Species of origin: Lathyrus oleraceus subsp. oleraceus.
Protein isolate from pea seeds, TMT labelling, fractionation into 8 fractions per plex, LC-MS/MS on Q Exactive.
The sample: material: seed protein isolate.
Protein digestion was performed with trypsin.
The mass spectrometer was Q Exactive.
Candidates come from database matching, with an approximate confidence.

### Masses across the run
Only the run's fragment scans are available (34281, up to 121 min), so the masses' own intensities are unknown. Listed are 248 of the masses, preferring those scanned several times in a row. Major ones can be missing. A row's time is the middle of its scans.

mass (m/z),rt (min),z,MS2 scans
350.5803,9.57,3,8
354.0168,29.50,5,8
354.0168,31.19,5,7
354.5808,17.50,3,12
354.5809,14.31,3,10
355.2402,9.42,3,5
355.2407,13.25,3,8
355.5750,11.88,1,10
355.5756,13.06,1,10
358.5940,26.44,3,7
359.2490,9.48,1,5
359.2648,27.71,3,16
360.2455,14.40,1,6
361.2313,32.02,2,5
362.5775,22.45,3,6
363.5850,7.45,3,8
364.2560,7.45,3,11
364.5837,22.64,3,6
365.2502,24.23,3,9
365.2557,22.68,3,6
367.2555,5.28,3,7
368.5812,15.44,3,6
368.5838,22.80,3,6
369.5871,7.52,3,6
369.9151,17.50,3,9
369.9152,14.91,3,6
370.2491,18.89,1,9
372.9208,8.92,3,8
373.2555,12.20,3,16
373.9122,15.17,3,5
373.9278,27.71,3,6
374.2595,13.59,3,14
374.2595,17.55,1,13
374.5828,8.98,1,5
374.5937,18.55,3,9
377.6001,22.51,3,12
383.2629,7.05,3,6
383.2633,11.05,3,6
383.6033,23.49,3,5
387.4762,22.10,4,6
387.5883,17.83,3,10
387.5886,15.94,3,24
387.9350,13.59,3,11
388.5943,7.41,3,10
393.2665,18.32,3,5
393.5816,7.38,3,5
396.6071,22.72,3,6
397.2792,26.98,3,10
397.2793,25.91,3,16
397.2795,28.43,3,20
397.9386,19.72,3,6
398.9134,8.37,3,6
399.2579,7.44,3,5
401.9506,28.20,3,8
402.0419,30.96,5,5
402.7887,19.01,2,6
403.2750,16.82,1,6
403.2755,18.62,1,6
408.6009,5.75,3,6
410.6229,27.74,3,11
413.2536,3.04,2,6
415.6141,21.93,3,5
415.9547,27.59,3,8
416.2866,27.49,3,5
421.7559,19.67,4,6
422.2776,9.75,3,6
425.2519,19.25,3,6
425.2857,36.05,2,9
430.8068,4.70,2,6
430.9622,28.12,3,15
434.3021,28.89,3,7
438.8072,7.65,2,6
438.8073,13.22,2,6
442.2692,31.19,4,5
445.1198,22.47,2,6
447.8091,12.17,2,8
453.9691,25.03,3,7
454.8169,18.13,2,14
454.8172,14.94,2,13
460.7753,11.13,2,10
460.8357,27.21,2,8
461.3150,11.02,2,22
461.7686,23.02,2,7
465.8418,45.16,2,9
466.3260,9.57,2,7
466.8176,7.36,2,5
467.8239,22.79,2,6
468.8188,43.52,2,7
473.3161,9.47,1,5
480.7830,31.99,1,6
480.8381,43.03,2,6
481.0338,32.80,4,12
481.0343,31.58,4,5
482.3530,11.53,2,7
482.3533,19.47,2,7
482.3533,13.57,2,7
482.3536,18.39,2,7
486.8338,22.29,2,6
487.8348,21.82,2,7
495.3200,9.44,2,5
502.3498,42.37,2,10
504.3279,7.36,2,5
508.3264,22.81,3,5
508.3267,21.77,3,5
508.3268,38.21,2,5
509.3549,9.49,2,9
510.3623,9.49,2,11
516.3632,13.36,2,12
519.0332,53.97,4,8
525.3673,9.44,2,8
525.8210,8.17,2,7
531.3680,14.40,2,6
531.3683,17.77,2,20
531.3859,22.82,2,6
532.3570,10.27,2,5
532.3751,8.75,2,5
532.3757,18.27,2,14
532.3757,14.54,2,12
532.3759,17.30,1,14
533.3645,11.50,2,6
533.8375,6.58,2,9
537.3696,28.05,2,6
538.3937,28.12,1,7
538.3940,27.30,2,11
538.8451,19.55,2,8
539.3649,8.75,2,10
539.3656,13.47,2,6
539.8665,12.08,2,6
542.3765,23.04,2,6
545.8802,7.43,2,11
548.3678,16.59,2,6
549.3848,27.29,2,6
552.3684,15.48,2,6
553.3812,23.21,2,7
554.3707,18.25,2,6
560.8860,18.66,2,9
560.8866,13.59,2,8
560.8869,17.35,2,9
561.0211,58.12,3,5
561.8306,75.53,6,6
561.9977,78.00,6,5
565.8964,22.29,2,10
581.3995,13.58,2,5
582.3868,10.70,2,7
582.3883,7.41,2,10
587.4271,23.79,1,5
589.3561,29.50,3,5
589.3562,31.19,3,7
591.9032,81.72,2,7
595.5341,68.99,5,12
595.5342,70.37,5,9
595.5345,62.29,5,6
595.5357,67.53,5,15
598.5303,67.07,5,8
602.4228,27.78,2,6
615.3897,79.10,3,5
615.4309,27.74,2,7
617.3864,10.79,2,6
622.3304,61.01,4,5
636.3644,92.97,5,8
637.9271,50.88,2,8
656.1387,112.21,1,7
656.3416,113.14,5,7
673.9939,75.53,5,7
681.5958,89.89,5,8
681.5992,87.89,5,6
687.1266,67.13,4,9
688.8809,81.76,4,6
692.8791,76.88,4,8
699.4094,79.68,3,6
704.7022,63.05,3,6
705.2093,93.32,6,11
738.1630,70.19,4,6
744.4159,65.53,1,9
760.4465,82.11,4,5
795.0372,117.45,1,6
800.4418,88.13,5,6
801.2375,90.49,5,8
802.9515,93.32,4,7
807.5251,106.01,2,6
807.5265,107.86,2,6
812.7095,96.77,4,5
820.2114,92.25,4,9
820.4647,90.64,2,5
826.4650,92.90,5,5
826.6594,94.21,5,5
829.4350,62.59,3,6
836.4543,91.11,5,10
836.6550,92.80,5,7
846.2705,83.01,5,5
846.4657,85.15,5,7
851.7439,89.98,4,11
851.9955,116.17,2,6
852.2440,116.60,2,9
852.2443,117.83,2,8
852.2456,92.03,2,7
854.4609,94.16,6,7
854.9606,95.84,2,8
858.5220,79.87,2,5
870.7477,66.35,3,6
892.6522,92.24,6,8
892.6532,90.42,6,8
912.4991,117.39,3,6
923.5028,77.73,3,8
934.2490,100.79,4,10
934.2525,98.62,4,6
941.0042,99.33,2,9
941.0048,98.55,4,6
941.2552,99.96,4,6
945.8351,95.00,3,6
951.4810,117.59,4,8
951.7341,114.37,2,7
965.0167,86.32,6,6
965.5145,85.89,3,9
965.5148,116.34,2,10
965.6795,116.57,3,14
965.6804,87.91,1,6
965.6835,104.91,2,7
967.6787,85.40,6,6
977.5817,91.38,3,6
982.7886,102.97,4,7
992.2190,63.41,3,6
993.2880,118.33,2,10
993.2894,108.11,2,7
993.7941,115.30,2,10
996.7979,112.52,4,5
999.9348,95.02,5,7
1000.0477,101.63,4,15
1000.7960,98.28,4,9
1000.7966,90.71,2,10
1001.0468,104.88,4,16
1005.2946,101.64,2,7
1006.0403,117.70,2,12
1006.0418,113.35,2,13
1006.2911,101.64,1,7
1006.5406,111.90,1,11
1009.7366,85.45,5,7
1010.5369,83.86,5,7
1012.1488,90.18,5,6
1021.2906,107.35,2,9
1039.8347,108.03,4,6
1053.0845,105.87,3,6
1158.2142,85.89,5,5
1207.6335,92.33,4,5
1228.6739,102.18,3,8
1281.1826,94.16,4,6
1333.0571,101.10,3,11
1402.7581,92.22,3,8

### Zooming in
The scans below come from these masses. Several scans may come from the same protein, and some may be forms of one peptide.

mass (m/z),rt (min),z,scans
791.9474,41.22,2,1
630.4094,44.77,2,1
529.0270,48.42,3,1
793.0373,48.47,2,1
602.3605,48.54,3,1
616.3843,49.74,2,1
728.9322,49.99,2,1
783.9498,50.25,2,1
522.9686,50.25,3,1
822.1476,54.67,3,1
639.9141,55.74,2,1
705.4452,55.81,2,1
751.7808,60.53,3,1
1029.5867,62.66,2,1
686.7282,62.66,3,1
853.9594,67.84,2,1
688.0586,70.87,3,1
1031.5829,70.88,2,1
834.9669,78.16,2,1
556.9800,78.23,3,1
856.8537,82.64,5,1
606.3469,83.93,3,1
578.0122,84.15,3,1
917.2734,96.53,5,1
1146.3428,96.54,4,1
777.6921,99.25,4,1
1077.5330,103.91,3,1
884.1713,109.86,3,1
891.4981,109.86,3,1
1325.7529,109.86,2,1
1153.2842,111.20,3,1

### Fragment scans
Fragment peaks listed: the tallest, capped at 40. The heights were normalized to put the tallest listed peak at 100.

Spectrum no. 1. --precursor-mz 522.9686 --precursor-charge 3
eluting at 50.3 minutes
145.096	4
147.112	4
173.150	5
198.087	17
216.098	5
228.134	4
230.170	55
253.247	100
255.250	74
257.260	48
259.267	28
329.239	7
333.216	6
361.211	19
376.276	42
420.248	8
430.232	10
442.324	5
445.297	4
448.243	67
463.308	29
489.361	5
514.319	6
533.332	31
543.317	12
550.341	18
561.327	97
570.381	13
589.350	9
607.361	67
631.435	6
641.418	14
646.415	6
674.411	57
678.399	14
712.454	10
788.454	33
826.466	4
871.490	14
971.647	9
Assignments: y1 376.276, y2 463.308, y3 550.341, y4 607.361, y5 678.399, b1 361.211, b2 448.243, b3 561.327, b4 674.411, b5 788.454, y2-H2O 445.297, y4-H2O 589.350, b2-H2O 430.232, b3-H2O 543.317, b6-H2O 871.490, a1 333.216, a2 420.248, a3 533.332, a4 646.415, int NT-H2O 198.087, int NT 216.098, int LN 228.134, cleaved tag 230.170
Top candidate: (tmt)-MSILNTAGSSK(tmt), 99%
Protein: Alpha-1,4 glucan phosphorylase (KIW84_011729, A0A9D5BFS4)

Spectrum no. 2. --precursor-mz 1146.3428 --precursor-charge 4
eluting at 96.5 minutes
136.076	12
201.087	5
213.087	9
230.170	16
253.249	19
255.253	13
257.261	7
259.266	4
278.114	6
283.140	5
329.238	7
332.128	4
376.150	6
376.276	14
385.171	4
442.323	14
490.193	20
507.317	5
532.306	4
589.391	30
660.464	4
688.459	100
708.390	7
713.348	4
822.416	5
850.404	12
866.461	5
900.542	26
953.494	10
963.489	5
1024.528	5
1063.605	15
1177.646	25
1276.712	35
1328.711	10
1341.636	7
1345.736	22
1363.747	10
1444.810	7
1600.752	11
Assignments: y1 376.276, y2 507.317, y4 708.390, y6 866.461, y7 953.494, y8 1024.528, y11 1341.636, y14 1600.752, b1 329.238, b2 442.323, b3 589.391, b4 688.459, b6 900.542, b7 1063.605, b8 1177.646, b9 1276.712, b10 1363.747, b10-H2O 1345.736, b11-H2O 1444.810, a4 660.464, int AE 201.087, int PD 213.087, int YN 278.114, int AEM 332.128, int PDY 376.150, int PASE 385.171, int PDYN 490.193, Imm-Y 136.076, cleaved tag 230.170
Top candidate: (tmt)-VIFVPDYNVSVAEMLIPASELSQHISTAGMEASGTSNMK(tmt), 90%
Protein: Alpha-1,4 glucan phosphorylase (KIW84_011729, A0A9D5BFS4)

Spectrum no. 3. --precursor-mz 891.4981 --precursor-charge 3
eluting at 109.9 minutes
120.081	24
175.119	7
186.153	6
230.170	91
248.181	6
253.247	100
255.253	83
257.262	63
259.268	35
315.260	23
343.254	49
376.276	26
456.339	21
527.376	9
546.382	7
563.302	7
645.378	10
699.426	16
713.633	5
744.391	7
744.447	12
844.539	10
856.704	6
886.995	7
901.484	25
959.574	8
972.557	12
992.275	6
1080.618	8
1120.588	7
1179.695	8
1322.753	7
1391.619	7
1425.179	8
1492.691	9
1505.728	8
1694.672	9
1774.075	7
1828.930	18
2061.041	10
Assignments: y1 376.276, y3 546.382, y6 844.539, y8 1080.618, y9 1179.695, b1 343.254, b2 456.339, b3 527.376, b5 699.426, b7 901.484, b15 1828.930, a1 315.260, Imm-F 120.081, cleaved tag 230.170
Top candidate: (tmt)-LIAGDSDFFANLVVDAVQAVK(tmt) with a sodium ion in place of a proton (+21.982 Da); the site is not settled, 90%
Protein: T-complex protein 1 subunit alpha (KIW84_071694, A0A9D4VIY4)

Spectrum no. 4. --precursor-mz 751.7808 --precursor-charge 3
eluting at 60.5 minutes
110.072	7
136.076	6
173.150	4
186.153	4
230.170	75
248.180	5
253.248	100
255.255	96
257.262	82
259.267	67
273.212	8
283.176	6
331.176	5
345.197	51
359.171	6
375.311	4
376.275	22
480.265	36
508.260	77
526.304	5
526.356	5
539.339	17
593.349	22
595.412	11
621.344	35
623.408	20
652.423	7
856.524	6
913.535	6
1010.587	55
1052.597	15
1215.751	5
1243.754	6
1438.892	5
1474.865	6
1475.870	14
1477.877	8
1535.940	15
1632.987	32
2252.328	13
Assignments: y1 376.275, y2 539.339, y3 652.423, y6 913.535, y7 1010.587, y9 1438.892, y10 1535.940, y11 1632.987, b1 345.197, b2 508.260, b3 621.344, b7 1243.754, a2 480.265, a3 593.349, a7 1215.751, int PGGF 359.171, int PAK(tmt) 526.356, int PPAK(tmt) 623.408, Imm-Y 136.076, cleaved tag 230.170
Top candidate: (tmt)-DYIPPAK(tmt)PGGFLYK(tmt), 99%
Protein: Thioredoxin-like fold domain-containing protein (KIW84_072061, A0A9D4VMF1)

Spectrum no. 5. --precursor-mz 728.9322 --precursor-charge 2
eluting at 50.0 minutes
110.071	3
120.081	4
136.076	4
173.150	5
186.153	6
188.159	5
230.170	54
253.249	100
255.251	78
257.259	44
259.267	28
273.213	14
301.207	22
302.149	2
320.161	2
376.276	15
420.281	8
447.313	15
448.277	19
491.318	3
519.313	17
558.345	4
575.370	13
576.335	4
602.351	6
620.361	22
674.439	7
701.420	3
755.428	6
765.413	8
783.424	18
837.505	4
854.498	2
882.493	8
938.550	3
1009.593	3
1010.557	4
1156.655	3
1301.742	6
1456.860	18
Assignments: y1 376.276, y2 447.313, y3 575.370, y4 674.439, y5 837.505, y6 938.550, y7 1009.593, y8 1156.655, b1 301.207, b2 448.277, b3 519.313, b4 620.361, b5 783.424, b6 882.493, b7 1010.557, y3-NH3 558.345, b4-H2O 602.351, b5-H2O 765.413, a1 273.213, a2 420.281, a3 491.318, a5 755.428, a6 854.498, prec 1456.860, int FAT-H2O 302.149, int FAT 320.161, Imm-F 120.081, Imm-Y 136.076, cleaved tag 230.170
Top candidate: (tmt)-AFATYVQAK(tmt), 99%
Protein: Alpha-1,4 glucan phosphorylase (KIW84_011729, A0A9D5BFS4)

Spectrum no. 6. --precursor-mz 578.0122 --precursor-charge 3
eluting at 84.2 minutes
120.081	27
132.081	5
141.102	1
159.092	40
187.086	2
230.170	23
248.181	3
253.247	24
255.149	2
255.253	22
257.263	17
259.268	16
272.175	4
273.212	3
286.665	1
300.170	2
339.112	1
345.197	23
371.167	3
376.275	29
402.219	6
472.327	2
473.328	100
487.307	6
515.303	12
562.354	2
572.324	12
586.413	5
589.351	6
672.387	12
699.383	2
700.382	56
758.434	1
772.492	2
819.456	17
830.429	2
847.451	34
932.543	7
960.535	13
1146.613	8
Assignments: y1 376.275, y2 473.328, y3 586.413, y4 772.492, b1 345.197, b2 402.219, b3 515.303, b4 572.324, b5 700.382, b6 847.451, b7 960.535, b8 1146.613, b6-NH3 830.429, a3 487.307, a5 672.387, a6 819.456, a7 932.543, int LW-CO 272.175, int LW 300.170, Imm-F 120.081, Imm-W 159.092, cleaved tag 230.170
Top candidate: (tmt)-N(deam)GIGQFLWLPK(tmt), 99%
Protein: Cyclase-like protein 2 (KIW84_065898, A0A9D4WFZ1)

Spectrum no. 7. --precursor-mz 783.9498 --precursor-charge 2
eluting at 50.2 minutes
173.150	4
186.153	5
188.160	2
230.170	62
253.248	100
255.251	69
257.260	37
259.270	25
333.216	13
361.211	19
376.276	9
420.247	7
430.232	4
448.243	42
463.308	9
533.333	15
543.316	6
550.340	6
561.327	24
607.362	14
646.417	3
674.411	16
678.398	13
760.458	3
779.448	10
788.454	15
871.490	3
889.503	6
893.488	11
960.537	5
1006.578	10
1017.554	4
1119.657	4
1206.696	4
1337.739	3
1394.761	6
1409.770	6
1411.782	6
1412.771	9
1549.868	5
Same neutral mass as scan 1, in a different charge state and at about the same time. The peaks in common include that scan's b3, b4, b5, y1, y2, y3, y4 and y5.
Assignments: y1 376.276, y2 463.308, y3 550.340, y4 607.362, y5 678.398, y6 779.448, y7 893.488, y8 1006.578, y9 1119.657, y10 1206.696, b1 361.211, b2 448.243, b3 561.327, b4 674.411, b5 788.454, b6 889.503, b7 960.537, b8 1017.554, b2-H2O 430.232, b3-H2O 543.316, b6-H2O 871.490, a1 333.216, a2 420.247, a3 533.333, a4 646.417, a5 760.458, cleaved tag 230.170
Top candidate: (tmt)-MSILNTAGSSK(tmt), 99%
Protein: Alpha-1,4 glucan phosphorylase (KIW84_011729, A0A9D5BFS4)

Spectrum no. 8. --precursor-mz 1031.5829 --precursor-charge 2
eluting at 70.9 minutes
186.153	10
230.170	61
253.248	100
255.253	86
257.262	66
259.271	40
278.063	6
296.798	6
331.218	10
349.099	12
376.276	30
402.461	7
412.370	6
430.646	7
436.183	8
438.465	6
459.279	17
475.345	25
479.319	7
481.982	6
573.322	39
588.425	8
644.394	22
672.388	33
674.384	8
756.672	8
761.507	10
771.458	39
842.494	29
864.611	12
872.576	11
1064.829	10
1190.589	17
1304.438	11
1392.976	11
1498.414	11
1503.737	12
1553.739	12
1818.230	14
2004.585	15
Assignments: y1 376.276, y2 475.345, y3 588.425, y6 872.576, b1 331.218, b2 459.279, b3 573.322, b4 672.388, b5 771.458, b6 842.494, b9 1190.589, a4 644.394, int AC[+45.9877]Q 349.099, cleaved tag 230.170
Top candidate: [+229.1629]-TQNVVAC[+45.9877]QAVANIVK[+229.1629], 90%
Protein: T-complex protein 1 subunit alpha (KIW84_071694, A0A9D4VIY4)

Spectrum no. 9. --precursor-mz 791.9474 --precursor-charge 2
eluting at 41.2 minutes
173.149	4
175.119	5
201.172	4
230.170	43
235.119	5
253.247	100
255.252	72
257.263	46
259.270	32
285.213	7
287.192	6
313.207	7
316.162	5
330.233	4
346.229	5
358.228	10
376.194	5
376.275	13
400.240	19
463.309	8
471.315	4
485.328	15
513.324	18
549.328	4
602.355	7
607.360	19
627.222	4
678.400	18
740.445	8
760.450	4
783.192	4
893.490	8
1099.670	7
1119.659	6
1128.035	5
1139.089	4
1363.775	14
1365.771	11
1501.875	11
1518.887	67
Against scan 7, the neutral mass is about 16.00 Da heavier. The peaks in common include that scan's y1, y2, y4, y5, y7 and y9.
Assignments: y1 376.275, y2 463.309, y4 607.360, y5 678.400, y7 893.490, y9 1119.659, b2-CH4SO 400.240, b3-CH4SO 513.324, a3 549.328, cleaved tag 230.170
Top candidate: (tmt)-M(ox)SILNTAGSSK(tmt), 90%
Protein: Alpha-1,4 glucan phosphorylase (KIW84_011729, A0A9D5BFS4)

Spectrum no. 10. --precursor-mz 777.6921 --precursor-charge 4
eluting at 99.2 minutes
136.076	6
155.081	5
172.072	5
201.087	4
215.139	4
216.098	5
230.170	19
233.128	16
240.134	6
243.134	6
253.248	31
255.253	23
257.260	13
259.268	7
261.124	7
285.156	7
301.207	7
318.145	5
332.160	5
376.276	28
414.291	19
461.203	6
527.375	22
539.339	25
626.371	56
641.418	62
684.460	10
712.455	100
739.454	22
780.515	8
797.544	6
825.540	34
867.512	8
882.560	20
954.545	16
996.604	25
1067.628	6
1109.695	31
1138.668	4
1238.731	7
Assignments: y1 376.276, y2 539.339, y3 626.371, y4 739.454, y5 867.512, y6 954.545, y7 1067.628, y8 1138.668, b1 301.207, b2 414.291, b3 527.375, b4 641.418, b5 712.455, b6 825.540, b7 882.560, b8 996.604, b9 1109.695, b10 1238.731, a5 684.460, a6 797.544, int GP 155.081, int GN 172.072, int AE 201.087, int LT 215.139, int SQ 216.098, int PY-CO 233.128, int LE 243.134, int PY 261.124, int IGN 285.156, int GPY 318.145, int PYA 332.160, int PYAE 461.203, Imm-Y 136.076, cleaved tag 230.170
Top candidate: (tmt)-ALLNAIGNLELTGPYAEALSQLSYK(tmt), 99%
Protein: Alpha-1,4 glucan phosphorylase (KIW84_011729, A0A9D5BFS4)

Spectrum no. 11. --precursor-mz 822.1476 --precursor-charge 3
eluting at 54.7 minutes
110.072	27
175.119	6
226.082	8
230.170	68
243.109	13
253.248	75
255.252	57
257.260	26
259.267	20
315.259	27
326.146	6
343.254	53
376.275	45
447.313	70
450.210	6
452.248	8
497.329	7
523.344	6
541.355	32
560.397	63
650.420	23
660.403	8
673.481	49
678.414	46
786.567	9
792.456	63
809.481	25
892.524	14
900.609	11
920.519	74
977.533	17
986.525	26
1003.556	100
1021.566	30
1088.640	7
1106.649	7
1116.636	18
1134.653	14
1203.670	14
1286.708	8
Assignments: y1 376.275, y2 447.313, y3 560.397, y4 673.481, y5 786.567, y6 900.609, b1 343.254, b3 541.355, b4 678.414, b5 792.456, b6 920.519, b7 1021.566, b8 1134.653, b3-H2O 523.344, b4-H2O 660.403, b6-NH3++ 452.248, b7-H2O 1003.556, b8-H2O 1116.636, b9-H2O 1203.670, a1 315.259, a4 650.420, a6 892.524, a8 1106.649, int NQ 243.109, int PTHN 450.210, Imm-H 110.072, cleaved tag 230.170
Top candidate: (tmt)-IPTHNQTLSTNQNLLLAK(tmt), 99%
Protein: MPN domain-containing protein (KIW84_031081, A0A9D4XU24)

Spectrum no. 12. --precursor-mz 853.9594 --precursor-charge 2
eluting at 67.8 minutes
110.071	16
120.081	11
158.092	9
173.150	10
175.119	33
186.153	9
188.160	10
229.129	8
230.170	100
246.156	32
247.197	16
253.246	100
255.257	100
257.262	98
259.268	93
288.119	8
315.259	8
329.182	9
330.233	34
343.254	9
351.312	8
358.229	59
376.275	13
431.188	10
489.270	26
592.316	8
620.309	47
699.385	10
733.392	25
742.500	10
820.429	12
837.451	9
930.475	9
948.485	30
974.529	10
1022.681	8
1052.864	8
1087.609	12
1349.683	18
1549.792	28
Assignments: y1 175.119, y2 246.156, y9 974.529, y10 1087.609, y12 1349.683, b1 358.229, b2 489.270, b3 620.309, b4 733.392, b5 820.429, b6 948.485, y1-NH3 158.092, y2-NH3 229.129, b6-H2O 930.475, a1 330.233, a3 592.316, int SAE 288.119, int LSQ 329.182, cleaved tag 230.170
Top candidate: (tmt)-QMMLSQILSAEAR, 99%
Protein: Uncharacterized protein (KIW84_072357, A0A9D4ZU88)

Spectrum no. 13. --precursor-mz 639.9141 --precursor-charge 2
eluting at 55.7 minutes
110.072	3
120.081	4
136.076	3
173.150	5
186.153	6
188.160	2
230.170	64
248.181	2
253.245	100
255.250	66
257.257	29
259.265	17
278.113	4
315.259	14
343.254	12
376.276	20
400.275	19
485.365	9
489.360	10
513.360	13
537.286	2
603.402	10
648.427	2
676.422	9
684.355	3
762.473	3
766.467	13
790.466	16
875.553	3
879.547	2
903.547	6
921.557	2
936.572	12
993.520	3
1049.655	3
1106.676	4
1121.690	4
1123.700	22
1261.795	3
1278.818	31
Assignments: y1 376.276, y2 489.360, y3 603.402, y4 766.467, y5 879.547, y6 936.572, b1 343.254, b2 400.275, b3 513.360, b4 676.422, b5 790.466, b6 903.547, a1 315.259, a3 485.365, a4 648.427, a5 762.473, a6 875.553, prec 1278.818, Imm-Y 136.076, cleaved tag 230.170
Top candidate: (tmt)-IGIYNIK(tmt), 99%
Protein: Protein transport protein Sec31B (KIW84_075147, A0A9D4ZXQ5)

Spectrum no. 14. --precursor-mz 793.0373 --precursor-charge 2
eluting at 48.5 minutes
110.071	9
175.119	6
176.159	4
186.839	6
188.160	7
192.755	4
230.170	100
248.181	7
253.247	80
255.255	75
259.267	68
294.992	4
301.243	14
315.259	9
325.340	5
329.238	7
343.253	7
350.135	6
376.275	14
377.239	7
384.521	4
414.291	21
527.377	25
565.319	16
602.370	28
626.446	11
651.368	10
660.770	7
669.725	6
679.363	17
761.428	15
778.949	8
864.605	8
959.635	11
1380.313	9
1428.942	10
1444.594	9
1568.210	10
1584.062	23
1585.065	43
Assignments: y1 376.275, y3 602.370, y4 959.635, b1 343.253, b2 414.291, b3 527.377, b4 626.446, a1 315.259, prec 1585.065, cleaved tag 230.170
Top candidate: (tmt)-IALVK(tmt)PEK(tmt), 99%
Protein: Uncharacterized protein (KIW84_072357, A0A9D4ZU88)

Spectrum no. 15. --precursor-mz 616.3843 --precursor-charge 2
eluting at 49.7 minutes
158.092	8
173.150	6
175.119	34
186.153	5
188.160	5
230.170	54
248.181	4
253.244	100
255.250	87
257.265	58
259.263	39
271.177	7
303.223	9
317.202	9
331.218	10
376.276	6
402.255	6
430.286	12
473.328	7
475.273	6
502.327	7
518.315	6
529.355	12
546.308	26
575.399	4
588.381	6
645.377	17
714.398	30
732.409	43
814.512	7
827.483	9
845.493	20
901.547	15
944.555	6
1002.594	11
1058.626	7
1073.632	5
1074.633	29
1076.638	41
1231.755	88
Assignments: y1 175.119, y8 814.512, y9 901.547, b1 331.218, b3 475.273, b4 546.308, b5 645.377, b6 732.409, b7 845.493, b8 944.555, y1-NH3 158.092, y2-NH3 271.177, b6-H2O 714.398, b7-H2O 827.483, a1 303.223, a4 518.315, prec 1231.755, cleaved tag 230.170
Top candidate: (tmt)-TSGAVSLVLR, 99%
Protein: T-complex protein 1 subunit alpha (KIW84_071694, A0A9D4VIY4)

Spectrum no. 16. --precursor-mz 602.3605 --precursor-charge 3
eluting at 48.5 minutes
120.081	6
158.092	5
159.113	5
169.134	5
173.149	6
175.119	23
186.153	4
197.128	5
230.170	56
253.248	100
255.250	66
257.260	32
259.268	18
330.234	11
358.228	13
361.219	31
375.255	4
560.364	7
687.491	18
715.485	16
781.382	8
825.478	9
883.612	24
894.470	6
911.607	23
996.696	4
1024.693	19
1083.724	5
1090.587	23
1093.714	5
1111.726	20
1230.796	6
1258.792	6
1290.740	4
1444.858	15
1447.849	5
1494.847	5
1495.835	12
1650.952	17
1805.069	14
Assignments: y1 175.119, y3 361.219, y7 781.382, y8 894.470, y10 1090.587, y11 1447.849, b1 358.228, b2 715.485, b4 911.607, b5 1024.693, b6 1111.726, b7 1258.792, b9 1444.858, y1-NH3 158.092, b6-H2O 1093.714, a1 330.234, a2 687.491, a4 883.612, a5 996.696, a6 1083.724, a7 1230.796, prec 1805.069, Imm-F 120.081, cleaved tag 230.170
Top candidate: (tmt)-QK(tmt)PVISFADSVR, 99%
Protein: Protein transport protein Sec31B (KIW84_075147, A0A9D4ZXQ5)

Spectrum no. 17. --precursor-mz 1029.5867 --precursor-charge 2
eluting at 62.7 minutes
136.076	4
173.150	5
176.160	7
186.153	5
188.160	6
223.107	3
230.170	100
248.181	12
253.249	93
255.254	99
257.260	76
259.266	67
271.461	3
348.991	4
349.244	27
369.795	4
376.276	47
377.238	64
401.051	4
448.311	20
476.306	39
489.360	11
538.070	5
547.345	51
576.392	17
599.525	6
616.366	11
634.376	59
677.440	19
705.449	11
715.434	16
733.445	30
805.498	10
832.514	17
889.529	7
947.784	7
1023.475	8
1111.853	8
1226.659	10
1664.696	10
Assignments: y1 376.276, y2 489.360, y3 576.392, y4 677.440, y5 805.498, y9 1226.659, b1 377.238, b2 476.306, b3 547.345, b4 634.376, b5 733.445, b6 832.514, b7 889.529, b4-H2O 616.366, b5-H2O 715.434, a1 349.244, a2 448.311, a5 705.449, Imm-Y 136.076, cleaved tag 230.170
Top candidate: (tmt)-FVASVVGNSYQTSIK(tmt), 99%
Protein: Thioredoxin-like fold domain-containing protein (KIW84_072061, A0A9D4VMF1)

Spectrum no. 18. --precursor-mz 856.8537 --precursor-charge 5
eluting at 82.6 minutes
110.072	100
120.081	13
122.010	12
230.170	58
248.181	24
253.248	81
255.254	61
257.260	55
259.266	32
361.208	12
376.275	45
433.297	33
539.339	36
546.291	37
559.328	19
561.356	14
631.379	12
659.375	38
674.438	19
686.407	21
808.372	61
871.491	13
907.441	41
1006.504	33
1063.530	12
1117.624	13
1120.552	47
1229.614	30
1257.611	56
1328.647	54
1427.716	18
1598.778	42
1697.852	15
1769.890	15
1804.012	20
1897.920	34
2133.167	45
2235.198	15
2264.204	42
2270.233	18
Assignments: y1 376.275, y2 539.339, y3 686.407, y5 871.491, y7 1117.624, y11 1804.012, y14 2133.167, y15 2270.233, b1 361.208, b3 546.291, b4 659.375, b5 808.372, b6 907.441, b7 1006.504, b8 1063.530, b9 1120.552, b10 1257.611, b11 1328.647, b12 1427.716, b14 1598.778, b15 1697.852, b17 1897.920, a4 631.379, a10 1229.614, Imm-H 110.072, Imm-F 120.081, cleaved tag 230.170
Top candidate: [+229.1629]-MANLC[+45.9877]VVGGHAVNGVAEIHSEIVK[+229.1629]DDVFNAFYK[+229.1629], 90%
Protein: Alpha-1,4 glucan phosphorylase (KIW84_011729, A0A9D5BFS4)

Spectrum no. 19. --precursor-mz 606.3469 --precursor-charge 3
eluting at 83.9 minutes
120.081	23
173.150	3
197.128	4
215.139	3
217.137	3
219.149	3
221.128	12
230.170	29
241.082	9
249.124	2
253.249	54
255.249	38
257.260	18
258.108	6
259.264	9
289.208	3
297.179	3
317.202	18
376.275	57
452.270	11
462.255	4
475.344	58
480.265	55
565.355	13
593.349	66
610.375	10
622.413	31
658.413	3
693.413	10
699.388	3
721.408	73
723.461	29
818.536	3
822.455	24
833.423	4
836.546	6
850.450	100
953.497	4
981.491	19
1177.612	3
Assignments: y1 376.275, y2 475.344, y3 622.413, y4 723.461, y5 836.546, b1 317.202, b2 480.265, b3 593.349, b4 721.408, b5 850.450, b6 981.491, y5-H2O 818.536, b2-H2O 462.255, b5-NH3 833.423, b8-H2O 1177.612, a1 289.208, a2 452.270, a3 565.355, a4 693.413, a5 822.455, a6 953.497, int LT-H2O 197.128, int LT 215.139, int TF-CO 221.128, int TF 249.124, int QE 258.108, Imm-F 120.081, cleaved tag 230.170
Top candidate: (tmt)-SYLQEMLTFVK(tmt), 99%
Protein: Cytochrome b-c1 complex subunit 7 (KIW84_060807, A0A9D4W0N2)

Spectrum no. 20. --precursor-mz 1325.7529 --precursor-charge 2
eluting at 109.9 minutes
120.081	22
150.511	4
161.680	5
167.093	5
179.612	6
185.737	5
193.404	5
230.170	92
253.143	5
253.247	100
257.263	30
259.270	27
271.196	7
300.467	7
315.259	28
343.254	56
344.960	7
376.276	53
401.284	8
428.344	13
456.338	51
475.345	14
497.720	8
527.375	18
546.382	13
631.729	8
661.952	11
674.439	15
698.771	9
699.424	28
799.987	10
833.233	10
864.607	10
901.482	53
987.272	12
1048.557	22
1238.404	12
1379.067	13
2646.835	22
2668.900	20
Against scan 3, this peptide measures about 21.98 Da lighter. Recurring here: that scan's b1, b2, b3, b5, b7, y1 and y3.
Assignments: y1 376.276, y2 475.345, y3 546.382, y4 674.439, b1 343.254, b2 456.338, b3 527.375, b5 699.424, b7 901.482, b8 1048.557, a1 315.259, a2 428.344, Imm-F 120.081, cleaved tag 230.170
Top candidate: (tmt)-LIAGDSDFFANLVVDAVQAVK(tmt), 99%
Protein: T-complex protein 1 subunit alpha (KIW84_071694, A0A9D4VIY4)

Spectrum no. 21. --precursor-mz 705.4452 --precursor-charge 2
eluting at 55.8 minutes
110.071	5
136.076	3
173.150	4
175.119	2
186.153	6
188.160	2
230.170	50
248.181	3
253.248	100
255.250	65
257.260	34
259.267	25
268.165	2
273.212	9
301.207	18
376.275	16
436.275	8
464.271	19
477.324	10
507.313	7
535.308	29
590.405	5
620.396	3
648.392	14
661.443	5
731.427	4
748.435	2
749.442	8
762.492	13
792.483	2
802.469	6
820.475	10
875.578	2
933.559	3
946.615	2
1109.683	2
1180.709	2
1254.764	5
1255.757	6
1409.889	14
Assignments: y1 376.275, y2 477.324, y3 590.405, y4 661.443, y5 762.492, y6 875.578, y7 946.615, y8 1109.683, b1 301.207, b2 464.271, b3 535.308, b4 648.392, b5 749.442, b6 820.475, b7 933.559, b5-H2O 731.427, b6-H2O 802.469, a1 273.212, a2 436.275, a3 507.313, a4 620.396, a6 792.483, Imm-Y 136.076, cleaved tag 230.170
Top candidate: (tmt)-AYAITALTK(tmt), 99%
Protein: AP-4 complex subunit epsilon (KIW84_043249, A0A9D5ANV1)

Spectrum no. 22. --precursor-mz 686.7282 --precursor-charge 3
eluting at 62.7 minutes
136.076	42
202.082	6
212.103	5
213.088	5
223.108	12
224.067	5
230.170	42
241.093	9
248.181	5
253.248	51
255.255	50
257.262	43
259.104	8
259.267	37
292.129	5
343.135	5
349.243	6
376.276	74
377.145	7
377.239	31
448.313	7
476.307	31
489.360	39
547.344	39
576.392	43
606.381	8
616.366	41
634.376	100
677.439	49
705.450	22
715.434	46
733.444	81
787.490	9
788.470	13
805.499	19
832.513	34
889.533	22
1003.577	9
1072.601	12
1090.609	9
Same neutral mass as scan 17, at another charge and at about the same time. The peaks in common include that scan's b5, b6, b7, y1, y2, y3, y4 and y5.
Assignments: y1 376.276, y2 489.360, y3 576.392, y4 677.439, y5 805.499, b1 377.239, b2 476.307, b3 547.344, b4 634.376, b5 733.444, b6 832.513, b7 889.533, b8 1003.577, b9 1090.609, y5-H2O 787.490, y5-NH3 788.470, b4-H2O 616.366, b5-H2O 715.434, b9-H2O 1072.601, a1 349.243, a2 448.313, a4 606.381, a5 705.450, int NS 202.082, int GNS-H2O 241.093, int GNS 259.104, int YQ 292.129, Imm-Y 136.076, cleaved tag 230.170
Top candidate: (tmt)-FVASVVGNSYQTSIK(tmt), 99%
Protein: Thioredoxin-like fold domain-containing protein (KIW84_072061, A0A9D4VMF1)

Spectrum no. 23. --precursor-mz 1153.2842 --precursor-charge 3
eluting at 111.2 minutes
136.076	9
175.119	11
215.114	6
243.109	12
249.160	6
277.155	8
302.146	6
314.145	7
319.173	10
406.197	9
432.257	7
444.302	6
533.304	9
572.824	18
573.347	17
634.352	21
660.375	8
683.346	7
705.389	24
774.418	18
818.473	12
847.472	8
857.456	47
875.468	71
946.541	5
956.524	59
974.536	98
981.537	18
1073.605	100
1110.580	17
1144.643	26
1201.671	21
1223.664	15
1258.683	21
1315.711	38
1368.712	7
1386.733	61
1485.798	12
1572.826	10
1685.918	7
Assignments: y1 175.119, y3 319.173, y4 432.257, y5 533.304, y6 634.352, y7 705.389, y8 818.473, y9 981.537, y10 1110.580, y11 1223.664, y14 1572.826, y15 1685.918, b2 444.302, b3 573.347, b4 660.375, b5 774.418, b6 875.468, b7 974.536, b8 1073.605, b9 1144.643, b10 1201.671, b11 1258.683, b12 1315.711, b13 1386.733, y3-NH3 302.146, b6-H2O 857.456, b7-H2O 956.524, a6 847.472, a7 946.541, int AGGG 243.109, int YL-CO 249.160, int YL 277.155, int YLE 406.197, Imm-Y 136.076
Top candidate: (tmt)-TLESNTVVAGGGAVESALSVYLEYLATTLGSR, 99%
Protein: T-complex protein 1 subunit alpha (KIW84_071694, A0A9D4VIY4)

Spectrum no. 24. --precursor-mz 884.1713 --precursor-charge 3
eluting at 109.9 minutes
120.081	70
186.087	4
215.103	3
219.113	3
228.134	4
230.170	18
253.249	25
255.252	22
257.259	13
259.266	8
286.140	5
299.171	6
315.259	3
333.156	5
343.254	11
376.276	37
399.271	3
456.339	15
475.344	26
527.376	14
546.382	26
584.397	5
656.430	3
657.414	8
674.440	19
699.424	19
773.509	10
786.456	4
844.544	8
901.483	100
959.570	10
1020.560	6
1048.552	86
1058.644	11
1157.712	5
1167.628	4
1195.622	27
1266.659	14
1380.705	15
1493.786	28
Same neutral mass as scan 20, in a different charge state and at about the same time. Recurring here: that scan's b3, b5, b7, b8, y1, y2, y3 and y4.
Assignments: y1 376.276, y2 475.344, y3 546.382, y4 674.440, y5 773.509, y6 844.544, y7 959.570, y8 1058.644, y9 1157.712, b1 343.254, b2 456.339, b3 527.376, b4 584.397, b5 699.424, b6 786.456, b7 901.483, b8 1048.552, b9 1195.622, b10 1266.659, b11 1380.705, b12 1493.786, y4-H2O 656.430, y4-NH3 657.414, a1 315.259, a8 1020.560, a9 1167.628, int AN 186.087, int VD 215.103, int FA 219.113, int NL 228.134, int VDA 286.140, int ANL 299.171, int FAN 333.156, Imm-F 120.081, cleaved tag 230.170
Top candidate: (tmt)-LIAGDSDFFANLVVDAVQAVK(tmt), 99%
Protein: T-complex protein 1 subunit alpha (KIW84_071694, A0A9D4VIY4)

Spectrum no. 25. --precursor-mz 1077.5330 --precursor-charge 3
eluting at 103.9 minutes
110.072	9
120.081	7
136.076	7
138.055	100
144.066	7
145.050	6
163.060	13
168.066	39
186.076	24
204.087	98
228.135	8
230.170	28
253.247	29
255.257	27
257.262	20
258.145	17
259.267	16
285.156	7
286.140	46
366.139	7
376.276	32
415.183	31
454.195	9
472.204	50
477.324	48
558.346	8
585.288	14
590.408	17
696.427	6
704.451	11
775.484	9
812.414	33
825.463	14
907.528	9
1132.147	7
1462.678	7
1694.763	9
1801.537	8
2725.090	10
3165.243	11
Assignments: nothing assigned
Top candidate: not identified

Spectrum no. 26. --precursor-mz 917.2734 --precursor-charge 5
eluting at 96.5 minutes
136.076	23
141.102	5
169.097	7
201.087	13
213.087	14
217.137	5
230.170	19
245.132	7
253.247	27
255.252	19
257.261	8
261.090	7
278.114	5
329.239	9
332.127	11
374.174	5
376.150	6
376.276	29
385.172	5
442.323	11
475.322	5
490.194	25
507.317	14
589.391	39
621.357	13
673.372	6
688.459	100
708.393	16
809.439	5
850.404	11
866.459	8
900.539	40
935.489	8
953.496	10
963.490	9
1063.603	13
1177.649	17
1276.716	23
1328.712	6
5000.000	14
The same neutral mass as scan 2, in a different charge state and at about the same time. The peaks in common include scan 2's b7, b8, b9, y1, y2, y4, y6 and y7.
Assignments: y1 376.276, y2 507.317, y3 621.357, y4 708.393, y5 809.439, y6 866.459, y7 953.496, b1 329.239, b2 442.323, b3 589.391, b4 688.459, b6 900.539, b7 1063.603, b8 1177.649, b9 1276.716, y7-H2O 935.489, int PA-CO 141.102, int PA 169.097, int AE 201.087, int PD 213.087, int ML-CO 217.137, int ML 245.132, int EM 261.090, int YN 278.114, int AEM 332.127, int EML 374.174, int PDY 376.150, int PASE 385.172, int PDYN 490.194, Imm-Y 136.076, cleaved tag 230.170
Top candidate: (tmt)-VIFVPDYNVSVAEMLIPASELSQHISTAGMEASGTSNMK(tmt), 90%
Protein: Alpha-1,4 glucan phosphorylase (KIW84_011729, A0A9D5BFS4)

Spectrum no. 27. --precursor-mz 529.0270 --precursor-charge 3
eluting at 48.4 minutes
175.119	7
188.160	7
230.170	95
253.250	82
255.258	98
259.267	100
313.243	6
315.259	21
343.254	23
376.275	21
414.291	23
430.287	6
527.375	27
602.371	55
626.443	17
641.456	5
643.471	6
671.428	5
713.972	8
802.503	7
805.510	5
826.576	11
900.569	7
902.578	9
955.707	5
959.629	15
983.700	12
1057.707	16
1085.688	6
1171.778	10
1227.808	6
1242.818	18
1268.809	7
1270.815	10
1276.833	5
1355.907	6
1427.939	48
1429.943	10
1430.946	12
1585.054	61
The same neutral mass as scan 14, at another charge and at about the same time. The peaks in common include scan 14's b1, b2, b3, b4, y1, y3 and y4.
Assignments: y1 376.275, y3 602.371, y4 959.629, y6 1171.778, y7 1242.818, b1 343.254, b2 414.291, b3 527.375, b4 626.443, b5 983.700, a1 315.259, a5 955.707, int ALVK(tmt) 641.456, cleaved tag 230.170
Top candidate: (tmt)-IALVK(tmt)PEK(tmt), 99%
Protein: Uncharacterized protein (KIW84_072357, A0A9D4ZU88)

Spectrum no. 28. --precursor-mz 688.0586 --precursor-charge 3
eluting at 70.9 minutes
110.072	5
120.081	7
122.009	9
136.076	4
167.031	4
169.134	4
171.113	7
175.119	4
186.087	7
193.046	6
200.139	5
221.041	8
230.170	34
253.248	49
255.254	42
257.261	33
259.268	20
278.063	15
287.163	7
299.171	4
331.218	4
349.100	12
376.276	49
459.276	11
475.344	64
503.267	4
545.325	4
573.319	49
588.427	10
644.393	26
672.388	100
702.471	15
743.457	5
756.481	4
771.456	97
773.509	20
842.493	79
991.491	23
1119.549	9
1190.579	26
Same neutral mass as scan 8, in a different charge state and at about the same time. Shared peaks include scan 8's b3, b4, b5, b6, b9, y1, y2 and y3.
Assignments: y1 376.276, y2 475.344, y3 588.427, y4 702.471, y5 773.509, b1 331.218, b2 459.276, b3 573.319, b4 672.388, b5 771.456, b6 842.493, b7 991.491, b8 1119.549, b9 1190.579, y5-NH3 756.481, a3 545.325, a4 644.393, a5 743.457, int VA 171.113, int AN 186.087, int AC[+45.9877]-CO 193.046, int AC[+45.9877] 221.041, int C[+45.9877]Q 278.063, int QAV 299.171, int AC[+45.9877]Q 349.100, cleaved tag 230.170
Top candidate: [+229.1629]-TQNVVAC[+45.9877]QAVANIVK[+229.1629], 90%
Protein: T-complex protein 1 subunit alpha (KIW84_071694, A0A9D4VIY4)

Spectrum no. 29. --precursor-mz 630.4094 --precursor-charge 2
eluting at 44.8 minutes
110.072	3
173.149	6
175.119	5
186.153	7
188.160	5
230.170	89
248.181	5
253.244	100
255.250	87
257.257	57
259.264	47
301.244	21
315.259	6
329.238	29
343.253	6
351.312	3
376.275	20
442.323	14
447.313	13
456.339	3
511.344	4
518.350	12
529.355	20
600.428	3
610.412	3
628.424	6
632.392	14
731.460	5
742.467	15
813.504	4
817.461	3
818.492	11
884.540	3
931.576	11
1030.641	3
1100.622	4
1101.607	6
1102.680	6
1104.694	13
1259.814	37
Assignments: y1 376.275, y2 447.313, y3 518.350, y4 632.392, y5 731.460, y6 818.492, y7 931.576, b1 329.238, b2 442.323, b3 529.355, b4 628.424, b5 742.467, b6 813.504, b7 884.540, b3-H2O 511.344, b4-H2O 610.412, a1 301.244, a4 600.428, prec 1259.814, cleaved tag 230.170
Top candidate: (tmt)-VLSVNAAK(tmt), 99%
Protein: T-complex protein 1 subunit alpha (KIW84_071694, A0A9D4VIY4)

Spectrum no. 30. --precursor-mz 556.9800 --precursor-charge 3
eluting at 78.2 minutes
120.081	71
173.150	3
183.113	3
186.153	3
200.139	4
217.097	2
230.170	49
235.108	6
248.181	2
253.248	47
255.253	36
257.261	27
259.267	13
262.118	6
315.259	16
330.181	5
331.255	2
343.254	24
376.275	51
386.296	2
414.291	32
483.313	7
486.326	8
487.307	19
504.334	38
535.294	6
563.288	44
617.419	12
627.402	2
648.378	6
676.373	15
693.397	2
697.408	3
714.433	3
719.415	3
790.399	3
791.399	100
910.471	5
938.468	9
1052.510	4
Assignments: y1 376.275, y2 504.334, y3 617.419, b1 343.254, b2 414.291, b3 563.288, b4 676.373, b5 791.399, b6 938.468, b7 1052.510, y2-H2O 486.326, y2-NH3 487.307, y4-NH3 714.433, a1 315.259, a2 386.296, a3 535.294, a4 648.378, a6 910.471, int FN 262.118, Imm-F 120.081, cleaved tag 230.170
Top candidate: [+229.1629]-IAC[+45.9877]LDFNLQK[+229.1629], 90%
Protein: T-complex protein 1 subunit alpha (KIW84_071694, A0A9D4VIY4)

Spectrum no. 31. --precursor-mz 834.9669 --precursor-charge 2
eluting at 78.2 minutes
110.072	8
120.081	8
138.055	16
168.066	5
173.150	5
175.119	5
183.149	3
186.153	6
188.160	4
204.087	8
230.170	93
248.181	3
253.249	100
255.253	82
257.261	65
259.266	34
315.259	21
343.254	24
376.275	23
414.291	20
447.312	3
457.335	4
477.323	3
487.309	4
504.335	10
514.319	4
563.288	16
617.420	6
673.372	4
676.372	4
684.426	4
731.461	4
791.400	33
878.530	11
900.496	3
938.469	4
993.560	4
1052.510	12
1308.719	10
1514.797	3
The same neutral mass as scan 30, in a different charge state and at about the same time. Recurring here: that scan's b3, b4, b5, b6, b7, y1, y2 and y3.
Assignments: y1 376.275, y2 504.335, y3 617.420, y4 731.461, y5 878.530, y6 993.560, b1 343.254, b2 414.291, b3 563.288, b4 676.372, b5 791.400, b6 938.469, b7 1052.510, y2-NH3 487.309, a1 315.259, Imm-F 120.081, cleaved tag 230.170
Top candidate: [+229.1629]-IAC[+45.9877]LDFNLQK[+229.1629], 90%
Protein: T-complex protein 1 subunit alpha (KIW84_071694, A0A9D4VIY4)

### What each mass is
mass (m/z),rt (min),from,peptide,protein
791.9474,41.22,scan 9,(tmt)-M(ox)SILNTAGSSK(tmt),"Alpha-1,4 glucan phosphorylase (A0A9D5BFS4)"
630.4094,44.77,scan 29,(tmt)-VLSVNAAK(tmt),T-complex protein 1 subunit alpha (A0A9D4VIY4)
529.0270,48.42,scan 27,(tmt)-IALVK(tmt)PEK(tmt),Uncharacterized protein (A0A9D4ZU88)
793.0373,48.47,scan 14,(tmt)-IALVK(tmt)PEK(tmt),Uncharacterized protein (A0A9D4ZU88)
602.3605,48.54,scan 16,(tmt)-QK(tmt)PVISFADSVR,Protein transport protein Sec31B (A0A9D4ZXQ5)
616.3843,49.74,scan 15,(tmt)-TSGAVSLVLR,T-complex protein 1 subunit alpha (A0A9D4VIY4)
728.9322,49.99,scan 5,(tmt)-AFATYVQAK(tmt),"Alpha-1,4 glucan phosphorylase (A0A9D5BFS4)"
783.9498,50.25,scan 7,(tmt)-MSILNTAGSSK(tmt),"Alpha-1,4 glucan phosphorylase (A0A9D5BFS4)"
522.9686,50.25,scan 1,(tmt)-MSILNTAGSSK(tmt),"Alpha-1,4 glucan phosphorylase (A0A9D5BFS4)"
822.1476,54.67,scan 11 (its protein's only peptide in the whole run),(tmt)-IPTHNQTLSTNQNLLLAK(tmt),MPN domain-containing protein (A0A9D4XU24) (rests on one peptide)
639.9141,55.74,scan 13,(tmt)-IGIYNIK(tmt),Protein transport protein Sec31B (A0A9D4ZXQ5)
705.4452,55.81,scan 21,(tmt)-AYAITALTK(tmt),AP-4 complex subunit epsilon (A0A9D5ANV1)
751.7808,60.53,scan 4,(tmt)-DYIPPAK(tmt)PGGFLYK(tmt),Thioredoxin-like fold domain-containing protein (A0A9D4VMF1)
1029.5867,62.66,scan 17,(tmt)-FVASVVGNSYQTSIK(tmt),Thioredoxin-like fold domain-containing protein (A0A9D4VMF1)
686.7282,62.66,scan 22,(tmt)-FVASVVGNSYQTSIK(tmt),Thioredoxin-like fold domain-containing protein (A0A9D4VMF1)
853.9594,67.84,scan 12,(tmt)-QMMLSQILSAEAR,Uncharacterized protein (A0A9D4ZU88)
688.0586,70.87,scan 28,[+229.1629]-TQNVVAC[+45.9877]QAVANIVK[+229.1629],T-complex protein 1 subunit alpha (A0A9D4VIY4)
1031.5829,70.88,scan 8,[+229.1629]-TQNVVAC[+45.9877]QAVANIVK[+229.1629],T-complex protein 1 subunit alpha (A0A9D4VIY4)
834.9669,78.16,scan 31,[+229.1629]-IAC[+45.9877]LDFNLQK[+229.1629],T-complex protein 1 subunit alpha (A0A9D4VIY4)
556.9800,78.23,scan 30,[+229.1629]-IAC[+45.9877]LDFNLQK[+229.1629],T-complex protein 1 subunit alpha (A0A9D4VIY4)
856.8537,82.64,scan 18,[+229.1629]-MANLC[+45.9877]VVGGHAVNGVAEIHSEIVK[+229.1629]DDVFNAFYK[+229.1629],"Alpha-1,4 glucan phosphorylase (A0A9D5BFS4)"
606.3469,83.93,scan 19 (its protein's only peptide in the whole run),(tmt)-SYLQEMLTFVK(tmt),Cytochrome b-c1 complex subunit 7 (A0A9D4W0N2) (rests on one peptide)
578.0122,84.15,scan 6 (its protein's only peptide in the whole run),(tmt)-N(deam)GIGQFLWLPK(tmt),Cyclase-like protein 2 (A0A9D4WFZ1) (rests on one peptide)
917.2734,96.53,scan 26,(tmt)-VIFVPDYNVSVAEMLIPASELSQHISTAGMEASGTSNMK(tmt),"Alpha-1,4 glucan phosphorylase (A0A9D5BFS4)"
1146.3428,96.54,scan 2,(tmt)-VIFVPDYNVSVAEMLIPASELSQHISTAGMEASGTSNMK(tmt),"Alpha-1,4 glucan phosphorylase (A0A9D5BFS4)"
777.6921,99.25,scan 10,(tmt)-ALLNAIGNLELTGPYAEALSQLSYK(tmt),"Alpha-1,4 glucan phosphorylase (A0A9D5BFS4)"
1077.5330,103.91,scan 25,no label,-
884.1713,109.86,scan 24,(tmt)-LIAGDSDFFANLVVDAVQAVK(tmt),T-complex protein 1 subunit alpha (A0A9D4VIY4)
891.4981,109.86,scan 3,"(tmt)-LIAGDSDFFANLVVDAVQAVK(tmt) and a sodium ion in place of a proton (+21.982 Da), position not fixed by the fragments",T-complex protein 1 subunit alpha (A0A9D4VIY4)
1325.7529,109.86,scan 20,(tmt)-LIAGDSDFFANLVVDAVQAVK(tmt),T-complex protein 1 subunit alpha (A0A9D4VIY4)
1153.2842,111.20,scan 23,(tmt)-TLESNTVVAGGGAVESALSVYLEYLATTLGSR,T-complex protein 1 subunit alpha (A0A9D4VIY4)

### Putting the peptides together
- Scans 1, 2, 5, 7, 9, 10, 18 and 26: 5 peptides of Alpha-1,4 glucan phosphorylase (KIW84_011729, A0A9D5BFS4). These scans cover residues 164-188, 597-629, 770-778, 803-841 and 962-972 of its 995 residues.
- Scans 3, 8, 15, 20, 23, 24, 28, 29, 30 and 31: 6 peptides of T-complex protein 1 subunit alpha (KIW84_071694, A0A9D4VIY4). These scans cover residues 22-36, 163-183, 237-246, 372-381, 405-436 and 454-461 of its 544 residues.
- Scans 4, 17 and 22: 2 peptides of Thioredoxin-like fold domain-containing protein (KIW84_072061, A0A9D4VMF1). These scans cover residues 28-41 and 148-162 of its 225 residues.
- Scans 12, 14 and 27: 2 peptides of Uncharacterized protein (KIW84_072357, A0A9D4ZU88). These scans cover residues 83-95 and 101-108 of its 164 residues.
- Scans 13 and 16: 2 peptides of Protein transport protein Sec31B (KIW84_075147, A0A9D4ZXQ5). These scans cover residues 205-216 and 331-337 of its 1120 residues.